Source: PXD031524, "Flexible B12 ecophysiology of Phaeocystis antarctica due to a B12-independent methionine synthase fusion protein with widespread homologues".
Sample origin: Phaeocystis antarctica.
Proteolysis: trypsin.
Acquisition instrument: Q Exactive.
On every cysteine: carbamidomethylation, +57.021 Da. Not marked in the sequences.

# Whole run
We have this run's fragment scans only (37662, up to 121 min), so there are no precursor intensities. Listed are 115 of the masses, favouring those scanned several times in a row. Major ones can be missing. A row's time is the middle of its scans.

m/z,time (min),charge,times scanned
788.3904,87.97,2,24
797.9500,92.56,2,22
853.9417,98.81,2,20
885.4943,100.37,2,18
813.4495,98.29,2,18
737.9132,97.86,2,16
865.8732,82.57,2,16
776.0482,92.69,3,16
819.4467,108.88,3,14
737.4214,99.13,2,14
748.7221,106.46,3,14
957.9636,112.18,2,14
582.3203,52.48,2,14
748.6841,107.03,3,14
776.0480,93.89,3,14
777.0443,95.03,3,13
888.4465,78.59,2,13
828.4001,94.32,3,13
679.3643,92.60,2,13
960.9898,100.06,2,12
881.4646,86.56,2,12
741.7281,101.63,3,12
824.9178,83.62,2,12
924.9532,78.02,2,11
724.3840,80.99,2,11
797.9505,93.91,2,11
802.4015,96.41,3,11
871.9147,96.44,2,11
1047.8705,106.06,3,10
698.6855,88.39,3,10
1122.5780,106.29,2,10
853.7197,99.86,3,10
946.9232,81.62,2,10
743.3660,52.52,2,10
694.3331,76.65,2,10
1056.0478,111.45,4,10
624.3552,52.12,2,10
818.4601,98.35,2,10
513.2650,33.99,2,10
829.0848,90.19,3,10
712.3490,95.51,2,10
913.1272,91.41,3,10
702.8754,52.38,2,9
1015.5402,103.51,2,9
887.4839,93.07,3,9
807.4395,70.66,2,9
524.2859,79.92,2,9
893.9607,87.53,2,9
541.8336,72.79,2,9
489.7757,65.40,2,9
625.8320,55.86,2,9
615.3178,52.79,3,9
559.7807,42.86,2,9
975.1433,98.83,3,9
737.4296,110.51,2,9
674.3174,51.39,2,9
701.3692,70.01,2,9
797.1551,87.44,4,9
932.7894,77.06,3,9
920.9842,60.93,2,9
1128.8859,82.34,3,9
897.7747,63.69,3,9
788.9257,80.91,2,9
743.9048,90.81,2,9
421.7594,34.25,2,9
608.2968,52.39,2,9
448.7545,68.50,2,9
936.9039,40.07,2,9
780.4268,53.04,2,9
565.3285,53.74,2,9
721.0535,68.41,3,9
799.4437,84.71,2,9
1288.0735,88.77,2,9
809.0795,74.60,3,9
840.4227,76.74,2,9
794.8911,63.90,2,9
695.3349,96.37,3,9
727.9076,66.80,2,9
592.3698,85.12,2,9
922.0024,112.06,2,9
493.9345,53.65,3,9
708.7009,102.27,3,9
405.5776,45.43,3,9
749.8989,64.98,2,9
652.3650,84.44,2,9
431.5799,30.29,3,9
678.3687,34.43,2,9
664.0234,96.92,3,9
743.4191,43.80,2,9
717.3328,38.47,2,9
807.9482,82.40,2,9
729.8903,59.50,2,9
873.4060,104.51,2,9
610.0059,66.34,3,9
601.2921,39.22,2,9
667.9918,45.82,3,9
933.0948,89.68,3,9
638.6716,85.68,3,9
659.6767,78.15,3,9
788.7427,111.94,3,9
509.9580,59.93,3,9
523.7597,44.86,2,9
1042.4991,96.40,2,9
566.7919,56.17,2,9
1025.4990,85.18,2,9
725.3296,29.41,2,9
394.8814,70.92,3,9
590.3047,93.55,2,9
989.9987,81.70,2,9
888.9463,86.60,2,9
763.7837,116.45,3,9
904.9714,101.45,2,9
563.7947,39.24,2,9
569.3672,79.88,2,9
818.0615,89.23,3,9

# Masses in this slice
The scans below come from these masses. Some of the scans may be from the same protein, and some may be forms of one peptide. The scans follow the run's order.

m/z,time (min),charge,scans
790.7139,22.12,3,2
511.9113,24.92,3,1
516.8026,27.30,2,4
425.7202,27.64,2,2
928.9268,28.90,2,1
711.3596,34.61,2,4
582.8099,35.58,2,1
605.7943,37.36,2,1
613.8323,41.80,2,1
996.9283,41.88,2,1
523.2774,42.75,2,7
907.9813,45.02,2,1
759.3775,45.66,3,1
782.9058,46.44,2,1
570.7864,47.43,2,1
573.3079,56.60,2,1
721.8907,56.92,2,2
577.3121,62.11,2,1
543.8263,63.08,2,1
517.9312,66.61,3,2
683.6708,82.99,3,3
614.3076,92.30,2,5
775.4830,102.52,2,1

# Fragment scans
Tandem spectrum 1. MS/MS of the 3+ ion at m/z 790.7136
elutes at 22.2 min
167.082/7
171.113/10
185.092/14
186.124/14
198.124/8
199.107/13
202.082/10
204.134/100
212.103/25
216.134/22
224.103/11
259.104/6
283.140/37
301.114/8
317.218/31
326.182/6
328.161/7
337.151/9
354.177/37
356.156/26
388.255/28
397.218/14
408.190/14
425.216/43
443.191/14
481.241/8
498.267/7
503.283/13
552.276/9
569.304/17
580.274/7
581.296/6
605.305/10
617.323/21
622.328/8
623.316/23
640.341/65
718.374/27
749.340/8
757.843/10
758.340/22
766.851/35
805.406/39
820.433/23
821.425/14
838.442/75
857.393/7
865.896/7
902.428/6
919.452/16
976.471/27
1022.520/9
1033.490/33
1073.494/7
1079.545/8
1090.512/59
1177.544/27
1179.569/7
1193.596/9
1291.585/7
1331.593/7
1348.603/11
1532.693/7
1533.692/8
Marked peaks: {"204.134": "y2", "838.442": "b9", "640.341": "b7", "1090.512": "y12", "425.216": "int(PNAAA)", "805.406": "y8", "354.177": "int(PNAA)", "283.140": "int(PNA)", "766.851": "y17(2+)", "1033.490": "y11", "317.218": "y3", "388.255": "y4", "1177.544": "y13", "976.471": "y10", "718.374": "y7", "356.156": "int(PSGN)", "212.103": "int(PN)", "820.433": "b9-18", "623.316": "b7-17", "216.134": "b2", "758.340": "y17-17(2+)", "617.323": "y6", "569.304": "b6", "919.452": "y9", "443.191": "int(PSGNS)", "186.124": "y2-18", "185.092": "int(PS)", "503.283": "y5", "199.107": "b2-17", "1348.603": "y15", "757.843": "y17-18(2+)", "202.082": "int(NS)", "171.113": "int(IG)", "1193.596": "b13", "1022.520": "b11", "552.276": "b6-17", "1079.545": "b12", "1533.692": "y17 iso1", "198.124": "b2-18", "622.328": "b7-18", "301.114": "int(NDA)", "481.241": "b5-17", "498.267": "b5", "857.393": "y19-17(2+)", "1532.693": "y17", "1291.585": "y14", "1073.494": "y12-17", "328.161": "int(NAAA)", "167.082": "int(PS-18)", "580.274": "y13-18(2+)", "1331.593": "y15-17", "865.896": "y19(2+)", "259.104": "int(SGN)", "902.428": "y9-17"}
Plausible peptides:
1) SKPNAAAPTPSGNSGGGNSTNDAIGK (99%)
Source protein: Charged multivesicular body protein 4b (PANT1444_LOCUS10899, A0A7S0ENQ0)

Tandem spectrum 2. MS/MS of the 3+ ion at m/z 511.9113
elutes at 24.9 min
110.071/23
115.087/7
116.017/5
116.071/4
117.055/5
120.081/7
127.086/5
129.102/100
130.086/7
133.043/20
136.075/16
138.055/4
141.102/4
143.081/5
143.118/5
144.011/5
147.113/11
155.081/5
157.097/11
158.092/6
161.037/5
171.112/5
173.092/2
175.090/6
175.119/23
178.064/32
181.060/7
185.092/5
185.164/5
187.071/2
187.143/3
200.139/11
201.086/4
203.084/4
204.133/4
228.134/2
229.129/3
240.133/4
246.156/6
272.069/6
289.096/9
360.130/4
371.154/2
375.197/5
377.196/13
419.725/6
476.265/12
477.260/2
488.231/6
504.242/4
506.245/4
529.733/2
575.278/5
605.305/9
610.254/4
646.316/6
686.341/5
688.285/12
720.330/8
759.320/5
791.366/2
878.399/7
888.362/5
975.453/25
Marked peaks: {"975.453": "y9", "175.119": "y1", "133.043": "a1", "377.196": "y3", "476.265": "y4", "605.305": "y5", "289.096": "b2", "720.330": "y6", "878.399": "y8", "488.231": "y9(2+)", "246.156": "y2", "272.069": "b2-17", "158.092": "y1-17", "360.130": "b3", "229.129": "y2-17", "529.733": "b10(2+)", "371.154": "int(PSAD)", "791.366": "y7"}
Plausible peptides:
1) CQAAKPSADEVMAR (99%)
Source protein: RanBP2-type domain-containing protein (PANT1444_LOCUS1615, A0A7S0HAA7)

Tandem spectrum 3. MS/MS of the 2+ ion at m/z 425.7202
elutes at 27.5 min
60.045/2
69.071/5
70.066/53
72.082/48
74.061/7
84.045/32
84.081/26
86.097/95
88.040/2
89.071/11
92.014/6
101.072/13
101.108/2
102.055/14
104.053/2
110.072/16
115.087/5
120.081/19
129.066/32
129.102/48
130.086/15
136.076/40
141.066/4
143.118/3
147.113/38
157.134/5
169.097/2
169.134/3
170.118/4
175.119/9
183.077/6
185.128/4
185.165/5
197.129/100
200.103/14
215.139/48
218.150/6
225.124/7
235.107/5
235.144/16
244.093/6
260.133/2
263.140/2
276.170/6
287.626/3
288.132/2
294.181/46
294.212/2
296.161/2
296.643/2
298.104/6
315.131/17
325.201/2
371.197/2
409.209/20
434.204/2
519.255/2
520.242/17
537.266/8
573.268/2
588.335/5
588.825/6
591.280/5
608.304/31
Marked peaks: {"86.097": "immonium L/I", "129.102": "y1-18", "215.139": "a2", "294.181": "y2", "147.113": "y1", "84.045": "immonium E-18", "608.304": "y5", "84.081": "immonium K-17", "409.209": "y3", "120.081": "immonium F", "315.131": "int(AQD)", "520.242": "y4-17", "130.086": "y1-17", "102.055": "a1", "101.072": "immonium Q", "537.266": "y4", "225.124": "b2-18", "276.170": "y2-18", "591.280": "y5-17", "519.255": "y4-18", "296.161": "b3-18", "88.040": "immonium D", "101.108": "immonium K", "260.133": "y4-18(2+)"}
Plausible peptides:
1) EIAQDFK (95%)
Source protein: Histone H3 (PANT1444_LOCUS19764, A0A7S0NEQ0)

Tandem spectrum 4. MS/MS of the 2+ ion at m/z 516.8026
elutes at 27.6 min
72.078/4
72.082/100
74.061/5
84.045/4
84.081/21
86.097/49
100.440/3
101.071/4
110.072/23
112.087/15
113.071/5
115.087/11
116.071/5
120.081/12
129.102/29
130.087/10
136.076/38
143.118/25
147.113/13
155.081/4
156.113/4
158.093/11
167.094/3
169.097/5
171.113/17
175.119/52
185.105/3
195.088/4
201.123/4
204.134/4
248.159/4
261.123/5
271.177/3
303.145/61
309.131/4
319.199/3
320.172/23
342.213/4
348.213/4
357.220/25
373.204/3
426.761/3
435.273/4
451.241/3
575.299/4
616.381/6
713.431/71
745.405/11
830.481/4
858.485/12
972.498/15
Marked peaks: {"72.082": "immonium V", "713.431": "y7", "303.145": "b2-17", "175.119": "y1", "86.097": "immonium L/I", "136.076": "immonium Y", "143.118": "int(VA-28)", "357.220": "y7(2+)", "320.172": "b2", "171.113": "int(VA)", "112.087": "immonium R-17", "858.485": "b8", "745.405": "b7", "158.093": "y1-17", "616.381": "y6", "74.061": "immonium T", "435.273": "y8(2+)", "342.213": "y3-17", "575.299": "b5", "201.123": "int(TV)", "348.213": "y7-18(2+)", "155.081": "int(PG)", "373.204": "b7(2+)", "426.761": "y8-17(2+)", "271.177": "y2-17"}
Plausible peptides:
1) YRPGTVALR (99%)
Source protein: Histone H3 (PANT1444_LOCUS19764, A0A7S0NEQ0)

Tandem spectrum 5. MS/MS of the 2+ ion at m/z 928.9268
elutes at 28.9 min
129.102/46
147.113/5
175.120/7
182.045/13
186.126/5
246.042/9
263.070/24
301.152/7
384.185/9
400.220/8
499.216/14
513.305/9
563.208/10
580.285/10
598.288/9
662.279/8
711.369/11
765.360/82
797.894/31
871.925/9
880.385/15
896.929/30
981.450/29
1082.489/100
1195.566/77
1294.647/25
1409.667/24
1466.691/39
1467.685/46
Marked peaks: {"1082.489": "y10", "765.360": "y7", "1195.566": "y11", "1467.685": "y14 iso1", "1466.691": "y14", "797.894": "y15(2+)", "896.929": "parent-64(2+)", "981.450": "y9", "1294.647": "y12", "263.070": "b2", "1409.667": "y13", "880.385": "y8", "499.216": "b5-64", "711.369": "b7-64", "580.285": "y5", "563.208": "b5", "598.288": "y11(2+)", "384.185": "b4-64", "662.279": "b6", "400.220": "int(KGDV)", "175.120": "y1", "301.152": "int(KGD)"}
Plausible peptides:
1) DM[Oxidation]KGDVITTDGQAGNYR (99%)
Source protein: Vesicle-fusing ATPase (PANT1444_LOCUS16954, A0A7S0F3T3)

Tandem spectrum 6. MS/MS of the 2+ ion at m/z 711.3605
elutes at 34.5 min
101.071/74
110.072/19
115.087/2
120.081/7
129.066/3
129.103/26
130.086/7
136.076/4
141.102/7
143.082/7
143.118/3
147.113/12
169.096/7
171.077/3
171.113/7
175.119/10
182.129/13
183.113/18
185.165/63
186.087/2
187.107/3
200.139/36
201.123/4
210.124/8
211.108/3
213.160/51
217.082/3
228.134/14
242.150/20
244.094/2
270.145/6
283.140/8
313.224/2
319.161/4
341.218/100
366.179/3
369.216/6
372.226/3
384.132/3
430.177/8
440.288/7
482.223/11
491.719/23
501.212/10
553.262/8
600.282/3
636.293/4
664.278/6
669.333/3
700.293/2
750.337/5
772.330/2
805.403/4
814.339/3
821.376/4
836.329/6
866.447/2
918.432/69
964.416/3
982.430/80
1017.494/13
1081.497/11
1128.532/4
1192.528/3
Marked peaks: {"341.218": "b3", "982.430": "y9", "101.071": "immonium Q", "918.432": "y9-64", "185.165": "a2", "213.160": "b2", "200.139": "int(QV-28)", "129.103": "y1-18", "491.719": "y9(2+)", "242.150": "int(IQ)", "228.134": "int(QV)", "1017.494": "y10-64", "147.113": "y1", "1081.497": "y10", "482.223": "y4", "501.212": "int(PANM[Oxidation]A)", "553.262": "y5", "283.140": "int(PAN)", "430.177": "int(PANM[Oxidation])", "440.288": "b4", "169.096": "int(PA)", "130.086": "y1-17", "141.102": "int(PA-28)", "664.278": "int(PANM[Oxidation]AY)", "750.337": "y7-64", "319.161": "y3", "136.076": "immonium Y", "821.376": "y8-64", "1192.528": "y11-17", "964.416": "y9-18", "814.339": "y7", "186.087": "int(AN)", "313.224": "a3", "700.293": "y6"}
Plausible peptides:
1) VIQVPANM[Oxidation]AYGDK (99%)
Source protein: peptidylprolyl isomerase (PANT1444_LOCUS11802, A0A7S0EQA8)

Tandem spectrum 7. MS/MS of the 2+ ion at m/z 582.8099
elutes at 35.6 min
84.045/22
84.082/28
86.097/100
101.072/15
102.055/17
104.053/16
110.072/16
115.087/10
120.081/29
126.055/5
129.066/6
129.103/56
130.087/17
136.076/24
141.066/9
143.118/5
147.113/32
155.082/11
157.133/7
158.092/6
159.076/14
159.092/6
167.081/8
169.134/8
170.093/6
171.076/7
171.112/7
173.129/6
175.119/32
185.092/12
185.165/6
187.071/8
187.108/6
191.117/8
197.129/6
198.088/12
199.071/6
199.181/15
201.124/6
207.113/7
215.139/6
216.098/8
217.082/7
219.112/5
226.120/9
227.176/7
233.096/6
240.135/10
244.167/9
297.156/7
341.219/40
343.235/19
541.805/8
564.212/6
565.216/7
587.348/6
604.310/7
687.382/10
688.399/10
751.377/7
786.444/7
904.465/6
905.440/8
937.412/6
Marked peaks: {"129.103": "y1-18", "147.113": "y1", "120.081": "immonium F", "84.082": "immonium K-17", "84.045": "immonium Q-17", "343.235": "y3", "130.087": "y1-17", "104.053": "immonium M", "101.072": "a1", "198.088": "b2-18", "687.382": "y6-64", "216.098": "b2", "751.377": "y6", "297.156": "b3-18", "604.310": "y5", "199.071": "b2-17"}
Plausible peptides:
1) QSVVFNM[Oxidation]PVK (99%)
Source protein: Band 7 domain-containing protein (PANT1444_LOCUS6612, A0A7S0EDM3)

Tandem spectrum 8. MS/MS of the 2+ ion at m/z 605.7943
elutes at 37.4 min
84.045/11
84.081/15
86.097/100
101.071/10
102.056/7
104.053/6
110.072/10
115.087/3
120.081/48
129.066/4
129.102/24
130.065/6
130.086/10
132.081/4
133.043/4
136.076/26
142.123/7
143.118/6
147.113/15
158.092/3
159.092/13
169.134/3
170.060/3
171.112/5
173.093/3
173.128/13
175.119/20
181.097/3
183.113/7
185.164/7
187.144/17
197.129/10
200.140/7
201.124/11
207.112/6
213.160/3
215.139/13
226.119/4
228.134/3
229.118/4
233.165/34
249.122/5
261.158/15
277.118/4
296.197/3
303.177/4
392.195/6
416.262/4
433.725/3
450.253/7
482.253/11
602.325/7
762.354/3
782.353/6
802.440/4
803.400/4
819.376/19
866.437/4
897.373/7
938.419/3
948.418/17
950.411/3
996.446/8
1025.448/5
Marked peaks: {"86.097": "immonium L/I", "129.102": "y1-18", "187.144": "a2", "261.158": "y2", "84.081": "immonium K-17", "147.113": "y1", "215.139": "b2", "197.129": "b2-18", "130.086": "y1-17", "996.446": "y9", "897.373": "y8", "104.053": "immonium M", "782.353": "y7", "392.195": "y3", "296.197": "b3-18"}
Plausible peptides:
1) ITVDSATMMNK (99%)
Source protein: 1-deoxy-D-xylulose 5-phosphate reductoisomerase, apicoplastic (PANT1444_LOCUS19173, A0A7S0I114)
Probable co-eluting peptide: LFEGCGEIQR [z=2] - y1 175.119, y2 303.177, y3 416.262, y5 602.325, y6 762.354, y7 819.376, y8 948.418

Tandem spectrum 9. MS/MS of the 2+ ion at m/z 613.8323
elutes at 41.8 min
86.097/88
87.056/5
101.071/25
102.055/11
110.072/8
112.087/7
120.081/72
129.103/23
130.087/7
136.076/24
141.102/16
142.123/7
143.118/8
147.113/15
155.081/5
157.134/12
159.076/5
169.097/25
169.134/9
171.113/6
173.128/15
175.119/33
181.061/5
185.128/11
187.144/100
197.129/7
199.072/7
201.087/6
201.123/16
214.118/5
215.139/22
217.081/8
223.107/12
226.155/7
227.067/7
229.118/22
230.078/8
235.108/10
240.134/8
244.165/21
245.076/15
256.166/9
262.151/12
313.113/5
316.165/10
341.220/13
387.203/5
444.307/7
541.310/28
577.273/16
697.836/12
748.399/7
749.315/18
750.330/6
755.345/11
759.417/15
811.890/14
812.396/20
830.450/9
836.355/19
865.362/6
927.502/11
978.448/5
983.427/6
Marked peaks: {"120.081": "immonium F", "175.119": "y1", "541.310": "y5", "229.118": "b2", "201.123": "a2", "759.417": "y7", "927.502": "y9", "102.055": "immonium E", "316.165": "int(PAF)", "830.450": "y8", "240.134": "int(APA)", "112.087": "immonium R-17", "387.203": "int(APAF)"}
Plausible peptides:
1) VEAPAFAPPATR (99%)
Source protein: Uncharacterized protein (PANT1444_LOCUS19391, A0A7S0I1L3)

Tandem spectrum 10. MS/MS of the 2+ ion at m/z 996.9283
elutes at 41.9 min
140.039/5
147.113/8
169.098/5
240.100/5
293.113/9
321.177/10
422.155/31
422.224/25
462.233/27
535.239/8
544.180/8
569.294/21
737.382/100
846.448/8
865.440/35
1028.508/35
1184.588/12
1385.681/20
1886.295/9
Marked peaks: {"737.382": "y7", "1028.508": "y10", "865.440": "y9", "422.224": "y4", "569.294": "y5", "1385.681": "y14", "1184.588": "y12", "321.177": "y3", "147.113": "y1", "544.180": "b6-64", "169.098": "int(AP)"}
Plausible peptides:
1) GCDM[Oxidation]GASNGVYGAPAFTSSK (90%)
Source protein: Pyruvate dehydrogenase E1 component subunit alpha (PANT1444_LOCUS20890, A0A7S0NG95)

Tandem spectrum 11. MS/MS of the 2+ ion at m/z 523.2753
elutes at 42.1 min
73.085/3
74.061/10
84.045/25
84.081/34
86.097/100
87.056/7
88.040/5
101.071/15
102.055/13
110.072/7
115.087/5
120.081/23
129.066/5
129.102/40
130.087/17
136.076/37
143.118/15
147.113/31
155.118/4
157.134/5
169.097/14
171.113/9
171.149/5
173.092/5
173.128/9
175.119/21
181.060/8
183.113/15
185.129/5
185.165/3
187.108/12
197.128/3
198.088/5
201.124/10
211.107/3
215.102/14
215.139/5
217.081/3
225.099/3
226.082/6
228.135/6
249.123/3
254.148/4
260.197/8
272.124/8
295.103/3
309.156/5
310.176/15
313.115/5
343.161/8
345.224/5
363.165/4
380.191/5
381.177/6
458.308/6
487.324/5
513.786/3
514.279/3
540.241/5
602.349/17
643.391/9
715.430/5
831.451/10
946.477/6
Marked peaks: {"86.097": "immonium L/I", "175.119": "y1", "215.102": "b2", "187.108": "a2", "831.451": "y8", "643.391": "y6", "272.124": "b3", "87.056": "immonium N", "458.308": "y4", "946.477": "y9", "345.224": "y3", "88.040": "immonium D"}
Plausible peptides:
1) VDGMNALAVR (90%)
Source protein: Pyruvate dehydrogenase E1 component subunit alpha (PANT1444_LOCUS20890, A0A7S0NG95)

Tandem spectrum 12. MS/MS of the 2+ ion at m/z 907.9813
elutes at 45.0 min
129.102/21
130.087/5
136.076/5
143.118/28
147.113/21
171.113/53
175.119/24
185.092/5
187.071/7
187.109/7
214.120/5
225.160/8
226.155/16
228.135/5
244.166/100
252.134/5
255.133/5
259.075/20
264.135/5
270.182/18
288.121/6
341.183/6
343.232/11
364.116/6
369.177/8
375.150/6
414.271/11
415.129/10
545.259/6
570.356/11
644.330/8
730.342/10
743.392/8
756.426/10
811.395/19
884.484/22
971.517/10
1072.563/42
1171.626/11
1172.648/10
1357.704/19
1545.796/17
Marked peaks: {"244.166": "y2", "171.113": "b2", "1072.563": "y12", "143.118": "a2", "884.484": "y10", "147.113": "y1", "129.102": "y1-18", "1357.704": "y15", "270.182": "b3", "226.155": "y2-18", "343.232": "y3", "570.356": "y6", "414.271": "y4", "1171.626": "y13", "971.517": "y11", "756.426": "y8", "743.392": "b8", "644.330": "b7", "187.071": "int(GE)", "187.109": "int(VS)", "288.121": "int(TGE)", "375.150": "int(STGE)", "130.087": "y1-17", "228.135": "int(GVA)"}
Plausible peptides:
1) AVVSTGEVTSGAGEGVAVPK (99%)
Source protein: DNA-directed RNA polymerase (PANT1444_LOCUS10006, A0A7S0EMM0)

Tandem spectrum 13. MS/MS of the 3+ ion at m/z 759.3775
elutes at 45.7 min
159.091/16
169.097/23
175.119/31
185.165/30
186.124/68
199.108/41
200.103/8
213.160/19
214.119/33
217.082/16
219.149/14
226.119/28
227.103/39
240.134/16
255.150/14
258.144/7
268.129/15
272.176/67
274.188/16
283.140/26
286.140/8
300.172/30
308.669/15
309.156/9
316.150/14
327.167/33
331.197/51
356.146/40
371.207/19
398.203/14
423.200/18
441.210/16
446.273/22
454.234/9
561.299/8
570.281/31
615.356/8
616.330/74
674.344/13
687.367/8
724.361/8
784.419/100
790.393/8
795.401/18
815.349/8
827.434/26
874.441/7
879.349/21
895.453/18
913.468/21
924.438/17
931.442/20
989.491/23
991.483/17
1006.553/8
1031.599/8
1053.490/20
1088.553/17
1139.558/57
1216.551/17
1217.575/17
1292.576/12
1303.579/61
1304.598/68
Marked peaks: {"784.419": "y8", "616.330": "y6", "272.176": "a2", "1139.558": "y11", "331.197": "y3", "356.146": "int(PEE)", "327.167": "int(PQT)", "570.281": "y11(2+)", "300.172": "b2", "226.119": "int(PGA)", "283.140": "int(PGAG)", "913.468": "y9", "371.207": "b3", "895.453": "y9-18", "441.210": "int(PGAGGT)", "159.091": "immonium W", "268.129": "int(PST-18)", "308.669": "y6(2+)", "398.203": "int(APQT)", "309.156": "int(PQT-18)", "687.367": "y7", "790.393": "y17(2+)", "286.140": "int(PST)"}
Plausible peptides:
1) WIAPQTPGAGGTPEEPAPSTPSK (90%)
Source protein: PCI domain-containing protein (PANT1444_LOCUS991, A0A7S0DX25)

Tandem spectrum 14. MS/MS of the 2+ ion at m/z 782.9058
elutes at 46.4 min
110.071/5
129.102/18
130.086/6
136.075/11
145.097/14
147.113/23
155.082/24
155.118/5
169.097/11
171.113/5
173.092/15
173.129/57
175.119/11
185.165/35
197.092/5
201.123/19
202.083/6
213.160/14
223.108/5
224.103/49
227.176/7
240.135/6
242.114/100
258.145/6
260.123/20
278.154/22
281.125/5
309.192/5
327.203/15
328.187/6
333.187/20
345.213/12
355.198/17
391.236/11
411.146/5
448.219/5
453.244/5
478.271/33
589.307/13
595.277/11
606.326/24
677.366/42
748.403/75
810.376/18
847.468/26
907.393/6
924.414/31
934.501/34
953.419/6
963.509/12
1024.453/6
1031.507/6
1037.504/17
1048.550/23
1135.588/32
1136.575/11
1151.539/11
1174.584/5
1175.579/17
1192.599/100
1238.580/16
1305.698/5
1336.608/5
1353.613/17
Marked peaks: {"242.114": "b3-18", "1192.599": "y12", "748.403": "y7", "173.129": "int(SI-28)", "677.366": "y6", "934.501": "y9", "478.271": "y4", "1135.588": "y11", "847.468": "y8", "155.082": "b2-18", "606.326": "y5", "147.113": "y1", "1048.550": "y10", "278.154": "y2", "260.123": "b3", "201.123": "int(SI)", "129.102": "y1-18", "1175.579": "y12-17", "355.198": "b4-18", "173.092": "b2", "145.097": "a2", "589.307": "y5-17", "391.236": "y3", "258.145": "int(SIG)", "130.086": "y1-17", "202.083": "int(SN)", "240.135": "int(SIG-18)", "1031.507": "y10-17", "1305.698": "y13", "1174.584": "b13", "171.113": "int(IG)"}
Plausible peptides:
1) ATSIGSNSVAAQSLMK (99%)
Source protein: Proteasome endopeptidase complex (PANT1444_LOCUS6693, A0A7S0EDV3)

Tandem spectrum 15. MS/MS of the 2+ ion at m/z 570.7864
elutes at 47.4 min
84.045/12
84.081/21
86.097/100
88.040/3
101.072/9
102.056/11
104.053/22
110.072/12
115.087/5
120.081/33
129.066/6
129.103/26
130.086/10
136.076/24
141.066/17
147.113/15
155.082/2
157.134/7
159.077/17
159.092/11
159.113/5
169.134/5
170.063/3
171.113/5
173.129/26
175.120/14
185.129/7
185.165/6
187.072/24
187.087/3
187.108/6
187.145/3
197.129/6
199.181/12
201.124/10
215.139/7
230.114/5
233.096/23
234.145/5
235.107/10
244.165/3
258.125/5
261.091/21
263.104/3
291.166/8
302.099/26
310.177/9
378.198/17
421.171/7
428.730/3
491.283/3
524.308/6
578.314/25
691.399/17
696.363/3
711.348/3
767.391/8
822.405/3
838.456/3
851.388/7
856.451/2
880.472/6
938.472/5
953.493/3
Marked peaks: {"86.097": "immonium L/I", "129.103": "y1-18", "136.076": "immonium Y", "233.096": "a2", "104.053": "immonium M", "84.081": "immonium K-17", "261.091": "b2", "147.113": "y1", "84.045": "immonium E-18", "102.056": "immonium E", "130.086": "y1-17", "310.177": "y2", "767.391": "y7", "524.308": "y4", "880.472": "y8", "696.363": "y6", "88.040": "immonium D"}
Plausible peptides:
1) MEIAGDTLYK (95%)
Source protein: Pyruvate dehydrogenase E1 component subunit alpha (PANT1444_LOCUS20890, A0A7S0NG95)
Probable co-eluting peptide: ADDFISISGSK [z=2] - b2 187.072, y2 234.145, y3 291.166, b3 302.099, y4 378.198, y5 491.283, y6 578.314, y7 691.399, y9 953.493

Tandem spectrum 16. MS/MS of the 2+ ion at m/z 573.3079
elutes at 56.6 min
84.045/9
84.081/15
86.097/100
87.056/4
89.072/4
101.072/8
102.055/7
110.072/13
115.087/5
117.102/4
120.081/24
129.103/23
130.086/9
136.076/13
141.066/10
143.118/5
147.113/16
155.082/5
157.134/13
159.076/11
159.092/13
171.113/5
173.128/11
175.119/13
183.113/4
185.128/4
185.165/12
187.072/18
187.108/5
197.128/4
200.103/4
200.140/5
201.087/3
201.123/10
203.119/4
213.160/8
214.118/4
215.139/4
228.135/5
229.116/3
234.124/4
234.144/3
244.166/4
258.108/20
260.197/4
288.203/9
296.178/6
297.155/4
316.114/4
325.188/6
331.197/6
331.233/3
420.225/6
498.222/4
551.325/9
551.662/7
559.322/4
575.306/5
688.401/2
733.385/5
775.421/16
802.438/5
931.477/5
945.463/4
Marked peaks: {"86.097": "immonium L/I", "129.103": "y1-18", "258.108": "b3", "187.072": "b2", "775.421": "y7", "147.113": "y1", "84.081": "immonium K-17", "159.076": "a2", "130.086": "y1-17", "84.045": "immonium E-18", "102.055": "immonium E", "575.306": "y5", "260.197": "y2", "316.114": "int(DEA)", "331.233": "y3", "688.401": "y6"}
Plausible peptides:
1) ADAISLDEALK (99%)
Source protein: Proteasome endopeptidase complex (PANT1444_LOCUS6693, A0A7S0EDV3)

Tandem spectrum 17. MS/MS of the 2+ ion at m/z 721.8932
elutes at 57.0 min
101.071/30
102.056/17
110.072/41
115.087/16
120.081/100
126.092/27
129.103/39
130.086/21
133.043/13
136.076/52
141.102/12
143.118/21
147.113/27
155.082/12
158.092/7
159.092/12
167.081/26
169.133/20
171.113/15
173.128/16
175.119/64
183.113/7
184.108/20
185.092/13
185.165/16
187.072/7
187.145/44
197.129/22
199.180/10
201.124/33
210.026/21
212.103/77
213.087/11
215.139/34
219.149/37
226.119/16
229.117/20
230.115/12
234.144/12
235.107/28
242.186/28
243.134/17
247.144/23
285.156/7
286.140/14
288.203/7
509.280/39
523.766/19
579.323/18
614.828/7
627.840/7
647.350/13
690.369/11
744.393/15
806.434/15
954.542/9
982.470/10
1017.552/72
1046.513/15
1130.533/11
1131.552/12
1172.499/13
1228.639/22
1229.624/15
Marked peaks: {"1017.552": "y8", "175.119": "y1", "136.076": "immonium Y", "187.145": "a2", "509.280": "y8(2+)", "215.139": "b2", "101.071": "immonium Q", "197.129": "b2-18", "1228.639": "y10", "579.323": "y4", "288.203": "y2", "158.092": "y1-17", "614.828": "y10(2+)"}
Plausible peptides:
1) TIPNPNNIQYLR (90%)
Source protein: GTP cyclohydrolase II domain-containing protein (PANT1444_LOCUS21361, A0A7S0I5P9)

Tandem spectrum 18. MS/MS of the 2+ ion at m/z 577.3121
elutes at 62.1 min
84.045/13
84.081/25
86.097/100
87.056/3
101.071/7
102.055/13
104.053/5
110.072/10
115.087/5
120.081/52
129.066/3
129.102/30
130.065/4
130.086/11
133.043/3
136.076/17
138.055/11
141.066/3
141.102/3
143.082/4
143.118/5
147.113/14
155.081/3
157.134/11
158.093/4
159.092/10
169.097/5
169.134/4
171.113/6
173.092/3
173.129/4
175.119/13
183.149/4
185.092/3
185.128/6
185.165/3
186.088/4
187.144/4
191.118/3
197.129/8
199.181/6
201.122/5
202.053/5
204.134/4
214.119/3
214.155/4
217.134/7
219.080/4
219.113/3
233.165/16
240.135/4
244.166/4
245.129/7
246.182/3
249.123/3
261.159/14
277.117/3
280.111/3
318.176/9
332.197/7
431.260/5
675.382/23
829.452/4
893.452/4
Marked peaks: {"86.097": "immonium L/I", "120.081": "immonium F", "129.102": "y1-18", "84.081": "immonium K-17", "675.382": "y7", "233.165": "a2", "147.113": "y1", "261.159": "b2", "130.086": "y1-17", "318.176": "y4", "217.134": "int(PF-28)", "245.129": "int(PF)", "332.197": "b3", "171.113": "int(IG)", "104.053": "immonium M", "143.118": "int(IG-28)", "431.260": "y5", "204.134": "y2", "893.452": "b8", "219.080": "int(AM[Oxidation])", "829.452": "y9-64", "191.118": "int(FA-28)", "219.113": "int(FA)"}
Plausible peptides:
1) LFAM[Oxidation]PFIGGGK (90%)
Source protein: Uncharacterized protein (PANT1444_LOCUS7363, A0A7S0EF59)

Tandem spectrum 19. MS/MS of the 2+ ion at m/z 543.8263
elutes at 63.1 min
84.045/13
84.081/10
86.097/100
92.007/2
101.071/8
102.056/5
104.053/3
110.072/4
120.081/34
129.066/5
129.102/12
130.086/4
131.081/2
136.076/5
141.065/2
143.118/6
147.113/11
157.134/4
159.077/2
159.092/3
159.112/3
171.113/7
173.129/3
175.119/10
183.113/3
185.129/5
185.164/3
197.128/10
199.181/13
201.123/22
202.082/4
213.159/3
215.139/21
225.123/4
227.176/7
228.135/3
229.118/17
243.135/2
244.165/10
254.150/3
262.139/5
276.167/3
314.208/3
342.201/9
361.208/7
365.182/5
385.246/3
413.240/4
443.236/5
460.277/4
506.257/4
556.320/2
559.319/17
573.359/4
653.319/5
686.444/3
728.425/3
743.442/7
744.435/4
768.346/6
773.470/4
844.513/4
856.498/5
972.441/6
Marked peaks: {"86.097": "immonium L/I", "215.139": "a2", "84.045": "immonium E-18", "129.102": "y1-18", "147.113": "y1", "84.081": "immonium K-17", "361.208": "y3", "262.139": "y2", "102.056": "a1", "460.277": "y4", "130.086": "y1-17", "844.513": "y8", "773.470": "y7", "573.359": "y5", "225.123": "b2-18", "314.208": "int(SLL)", "686.444": "y6", "385.246": "int(IASL)", "243.135": "b2"}
Plausible peptides:
1) EIASLLVVDK (99%)
Source protein: Vesicle-fusing ATPase (PANT1444_LOCUS16954, A0A7S0F3T3)

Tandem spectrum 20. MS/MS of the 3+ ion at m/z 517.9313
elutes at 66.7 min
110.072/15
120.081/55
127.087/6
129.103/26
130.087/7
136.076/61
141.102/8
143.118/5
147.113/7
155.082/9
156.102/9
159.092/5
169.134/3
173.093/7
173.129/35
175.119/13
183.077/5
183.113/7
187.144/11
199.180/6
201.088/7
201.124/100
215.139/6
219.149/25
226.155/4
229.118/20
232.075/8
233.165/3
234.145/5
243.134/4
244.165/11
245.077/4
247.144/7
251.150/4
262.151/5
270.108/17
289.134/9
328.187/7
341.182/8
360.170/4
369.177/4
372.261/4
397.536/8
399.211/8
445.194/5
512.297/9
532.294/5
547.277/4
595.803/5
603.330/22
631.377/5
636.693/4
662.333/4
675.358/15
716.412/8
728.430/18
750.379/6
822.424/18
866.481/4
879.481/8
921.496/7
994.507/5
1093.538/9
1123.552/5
Marked peaks: {"120.081": "immonium F", "822.424": "y6", "675.358": "y12(2+)", "175.119": "y1", "1093.538": "y9", "921.496": "y7", "547.277": "y9(2+)"}
Plausible peptides:
1) AMAKGGDVSENFR[Methyl]R (20%)
2) AMAKGGDVSE[Methyl]NFRR (15%)
Same sequence; the site is what is uncertain.
Source protein: Band 7 domain-containing protein (PANT1444_LOCUS6612, A0A7S0EDM3), if the peptide is right

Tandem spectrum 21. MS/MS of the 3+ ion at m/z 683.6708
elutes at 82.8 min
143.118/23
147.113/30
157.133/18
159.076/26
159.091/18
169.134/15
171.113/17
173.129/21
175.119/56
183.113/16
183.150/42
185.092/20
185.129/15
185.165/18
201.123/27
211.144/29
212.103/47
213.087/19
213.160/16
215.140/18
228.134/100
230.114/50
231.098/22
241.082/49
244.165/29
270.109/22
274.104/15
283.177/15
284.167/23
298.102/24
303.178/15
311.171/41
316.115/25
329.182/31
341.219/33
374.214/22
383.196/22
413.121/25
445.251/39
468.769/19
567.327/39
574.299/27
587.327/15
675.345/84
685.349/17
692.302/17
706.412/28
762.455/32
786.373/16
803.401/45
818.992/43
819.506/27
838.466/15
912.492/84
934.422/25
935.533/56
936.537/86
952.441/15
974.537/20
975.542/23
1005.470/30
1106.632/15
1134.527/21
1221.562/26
Marked peaks: {"675.345": "y6", "175.119": "y1", "230.114": "b3", "212.103": "b3-18", "803.401": "y7", "311.171": "b4-18", "445.251": "y4", "329.182": "b4", "1005.470": "y9", "574.299": "y5", "1221.562": "y11", "374.214": "y3", "1134.527": "y10", "786.373": "y7-17", "274.104": "int(ASD)", "303.178": "y2"}
Plausible peptides:
1) GATVIASDISEAMQTEAAQR (99%)
Source protein: Magnesium-protoporphyrin IX methyltransferase C-terminal domain-containing protein (PANT1444_LOCUS17697, A0A7S0HX88)

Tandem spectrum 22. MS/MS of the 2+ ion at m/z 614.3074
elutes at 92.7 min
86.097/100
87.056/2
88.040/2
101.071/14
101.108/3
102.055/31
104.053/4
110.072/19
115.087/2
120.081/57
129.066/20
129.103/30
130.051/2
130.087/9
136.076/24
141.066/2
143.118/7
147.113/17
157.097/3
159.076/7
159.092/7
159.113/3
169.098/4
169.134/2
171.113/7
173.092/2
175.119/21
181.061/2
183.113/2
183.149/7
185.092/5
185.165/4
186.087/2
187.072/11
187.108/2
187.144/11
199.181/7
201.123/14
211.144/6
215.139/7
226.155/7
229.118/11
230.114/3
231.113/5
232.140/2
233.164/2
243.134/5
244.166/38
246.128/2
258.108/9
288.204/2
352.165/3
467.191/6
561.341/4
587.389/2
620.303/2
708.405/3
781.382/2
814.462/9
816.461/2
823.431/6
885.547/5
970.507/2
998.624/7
Marked peaks: {"86.097": "immonium L/I", "120.081": "immonium F", "244.166": "y2", "102.055": "immonium E", "129.103": "y1-18", "129.066": "b2", "147.113": "y1", "101.071": "a2", "187.072": "int(GE)", "258.108": "b3", "130.087": "y1-17", "171.113": "int(GI)", "159.076": "int(GE-28)", "143.118": "int(GI-28)", "183.149": "int(IP-28)", "226.155": "y2-18", "211.144": "int(IP)", "823.431": "y7", "467.191": "int(DFFG)", "561.341": "y5", "101.108": "immonium K", "230.114": "a3", "708.405": "y6", "352.165": "int(FFG)", "970.507": "y8", "88.040": "immonium D"}
Plausible peptides:
1) AGEFDFFGIPK (99%)
Source protein: 1-deoxy-D-xylulose 5-phosphate reductoisomerase, apicoplastic (PANT1444_LOCUS19173, A0A7S0I114)

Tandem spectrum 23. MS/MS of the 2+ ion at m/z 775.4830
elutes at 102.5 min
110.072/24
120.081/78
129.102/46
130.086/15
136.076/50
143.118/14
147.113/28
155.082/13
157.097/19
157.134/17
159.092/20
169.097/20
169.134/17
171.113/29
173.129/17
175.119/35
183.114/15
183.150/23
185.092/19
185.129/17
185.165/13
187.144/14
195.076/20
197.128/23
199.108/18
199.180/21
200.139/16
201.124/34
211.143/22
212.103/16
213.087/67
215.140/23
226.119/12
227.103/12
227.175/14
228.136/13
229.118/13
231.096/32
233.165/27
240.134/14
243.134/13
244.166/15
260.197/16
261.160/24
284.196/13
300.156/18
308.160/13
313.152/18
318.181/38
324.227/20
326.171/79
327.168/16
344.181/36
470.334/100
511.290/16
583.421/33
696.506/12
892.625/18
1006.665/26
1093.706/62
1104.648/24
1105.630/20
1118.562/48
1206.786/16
Marked peaks: {"470.334": "y4", "326.171": "b3-18", "213.087": "b2-18", "1093.706": "y11", "129.102": "y1-18", "344.181": "b3", "583.421": "y5", "231.096": "b2", "147.113": "y1", "1006.665": "y10", "324.227": "int(ILP)", "892.625": "y8", "260.197": "y2", "1206.786": "y12", "212.103": "int(GGP)", "130.086": "y1-17", "696.506": "y6"}
Plausible peptides:
1) ETLISGGPVILPLLK (99%)
Source protein: 1-deoxy-D-xylulose 5-phosphate reductoisomerase, apicoplastic (PANT1444_LOCUS19173, A0A7S0I114)

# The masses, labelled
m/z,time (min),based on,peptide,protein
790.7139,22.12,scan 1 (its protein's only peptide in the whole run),SKPNAAAPTPSGNSGGGNSTNDAIGK,Charged multivesicular body protein 4b (A0A7S0ENQ0) (rests on one peptide)
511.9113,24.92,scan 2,CQAAKPSADEVMAR,RanBP2-type domain-containing protein (A0A7S0HAA7)
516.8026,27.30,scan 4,YRPGTVALR,Histone H3 (A0A7S0NEQ0)
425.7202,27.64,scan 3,EIAQDFK,Histone H3 (A0A7S0NEQ0)
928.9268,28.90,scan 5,DM[Oxidation]KGDVITTDGQAGNYR,Vesicle-fusing ATPase (A0A7S0F3T3)
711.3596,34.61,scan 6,VIQVPANM[Oxidation]AYGDK,peptidylprolyl isomerase (A0A7S0EQA8)
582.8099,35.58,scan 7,QSVVFNM[Oxidation]PVK,Band 7 domain-containing protein (A0A7S0EDM3)
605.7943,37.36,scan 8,ITVDSATMMNK,"1-deoxy-D-xylulose 5-phosphate reductoisomerase, apicoplastic (A0A7S0I114)"
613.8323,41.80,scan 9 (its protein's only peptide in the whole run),VEAPAFAPPATR,Uncharacterized protein (A0A7S0I1L3) (rests on one peptide)
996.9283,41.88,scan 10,GCDM[Oxidation]GASNGVYGAPAFTSSK,Pyruvate dehydrogenase E1 component subunit alpha (A0A7S0NG95)
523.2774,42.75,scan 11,VDGMNALAVR,Pyruvate dehydrogenase E1 component subunit alpha (A0A7S0NG95)
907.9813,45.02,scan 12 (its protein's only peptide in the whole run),AVVSTGEVTSGAGEGVAVPK,DNA-directed RNA polymerase (A0A7S0EMM0) (rests on one peptide)
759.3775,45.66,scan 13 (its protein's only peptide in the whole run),WIAPQTPGAGGTPEEPAPSTPSK,PCI domain-containing protein (A0A7S0DX25) (rests on one peptide)
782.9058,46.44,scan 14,ATSIGSNSVAAQSLMK,Proteasome endopeptidase complex (A0A7S0EDV3)
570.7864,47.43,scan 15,MEIAGDTLYK,Pyruvate dehydrogenase E1 component subunit alpha (A0A7S0NG95)
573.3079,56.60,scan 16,ADAISLDEALK,Proteasome endopeptidase complex (A0A7S0EDV3)
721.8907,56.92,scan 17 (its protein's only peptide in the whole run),TIPNPNNIQYLR,GTP cyclohydrolase II domain-containing protein (A0A7S0I5P9) (rests on one peptide)
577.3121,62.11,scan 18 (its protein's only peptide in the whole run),LFAM[Oxidation]PFIGGGK,Uncharacterized protein (A0A7S0EF59) (rests on one peptide)
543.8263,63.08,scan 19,EIASLLVVDK,Vesicle-fusing ATPase (A0A7S0F3T3)
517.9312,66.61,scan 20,AMAKGGDVSENFR[Methyl]R (only a guess),"Band 7 domain-containing protein (A0A7S0EDM3), if the peptide is right"
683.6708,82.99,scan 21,GATVIASDISEAMQTEAAQR,Magnesium-protoporphyrin IX methyltransferase C-terminal domain-containing protein (A0A7S0HX88)
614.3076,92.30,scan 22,AGEFDFFGIPK,"1-deoxy-D-xylulose 5-phosphate reductoisomerase, apicoplastic (A0A7S0I114)"
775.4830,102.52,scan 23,ETLISGGPVILPLLK,"1-deoxy-D-xylulose 5-phosphate reductoisomerase, apicoplastic (A0A7S0I114)"

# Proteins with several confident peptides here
- Scans 3 and 4: 2 peptides of Histone H3 (PANT1444_LOCUS19764, A0A7S0NEQ0). These scans cover residues 42-50 and 74-80 of its 136 residues.
- Scans 5 and 19: 2 peptides of Vesicle-fusing ATPase (PANT1444_LOCUS16954, A0A7S0F3T3). These scans cover residues 59-75 and 160-169 of its 209 residues.
- Scans 8, 22 and 23: 3 peptides of 1-deoxy-D-xylulose 5-phosphate reductoisomerase, apicoplastic (PANT1444_LOCUS19173, A0A7S0I114). These scans cover residues 328-342, 417-427 and 552-562 of its 609 residues.
- Scans 10, 11 and 15: 3 peptides of Pyruvate dehydrogenase E1 component subunit alpha (PANT1444_LOCUS20890, A0A7S0NG95). These scans cover residues 71-80, 253-262 and 378-397 of its 397 residues.
- Scans 14 and 16: 2 peptides of Proteasome endopeptidase complex (PANT1444_LOCUS6693, A0A7S0EDV3). These scans cover residues 11-26 and 31-41 of its 99 residues.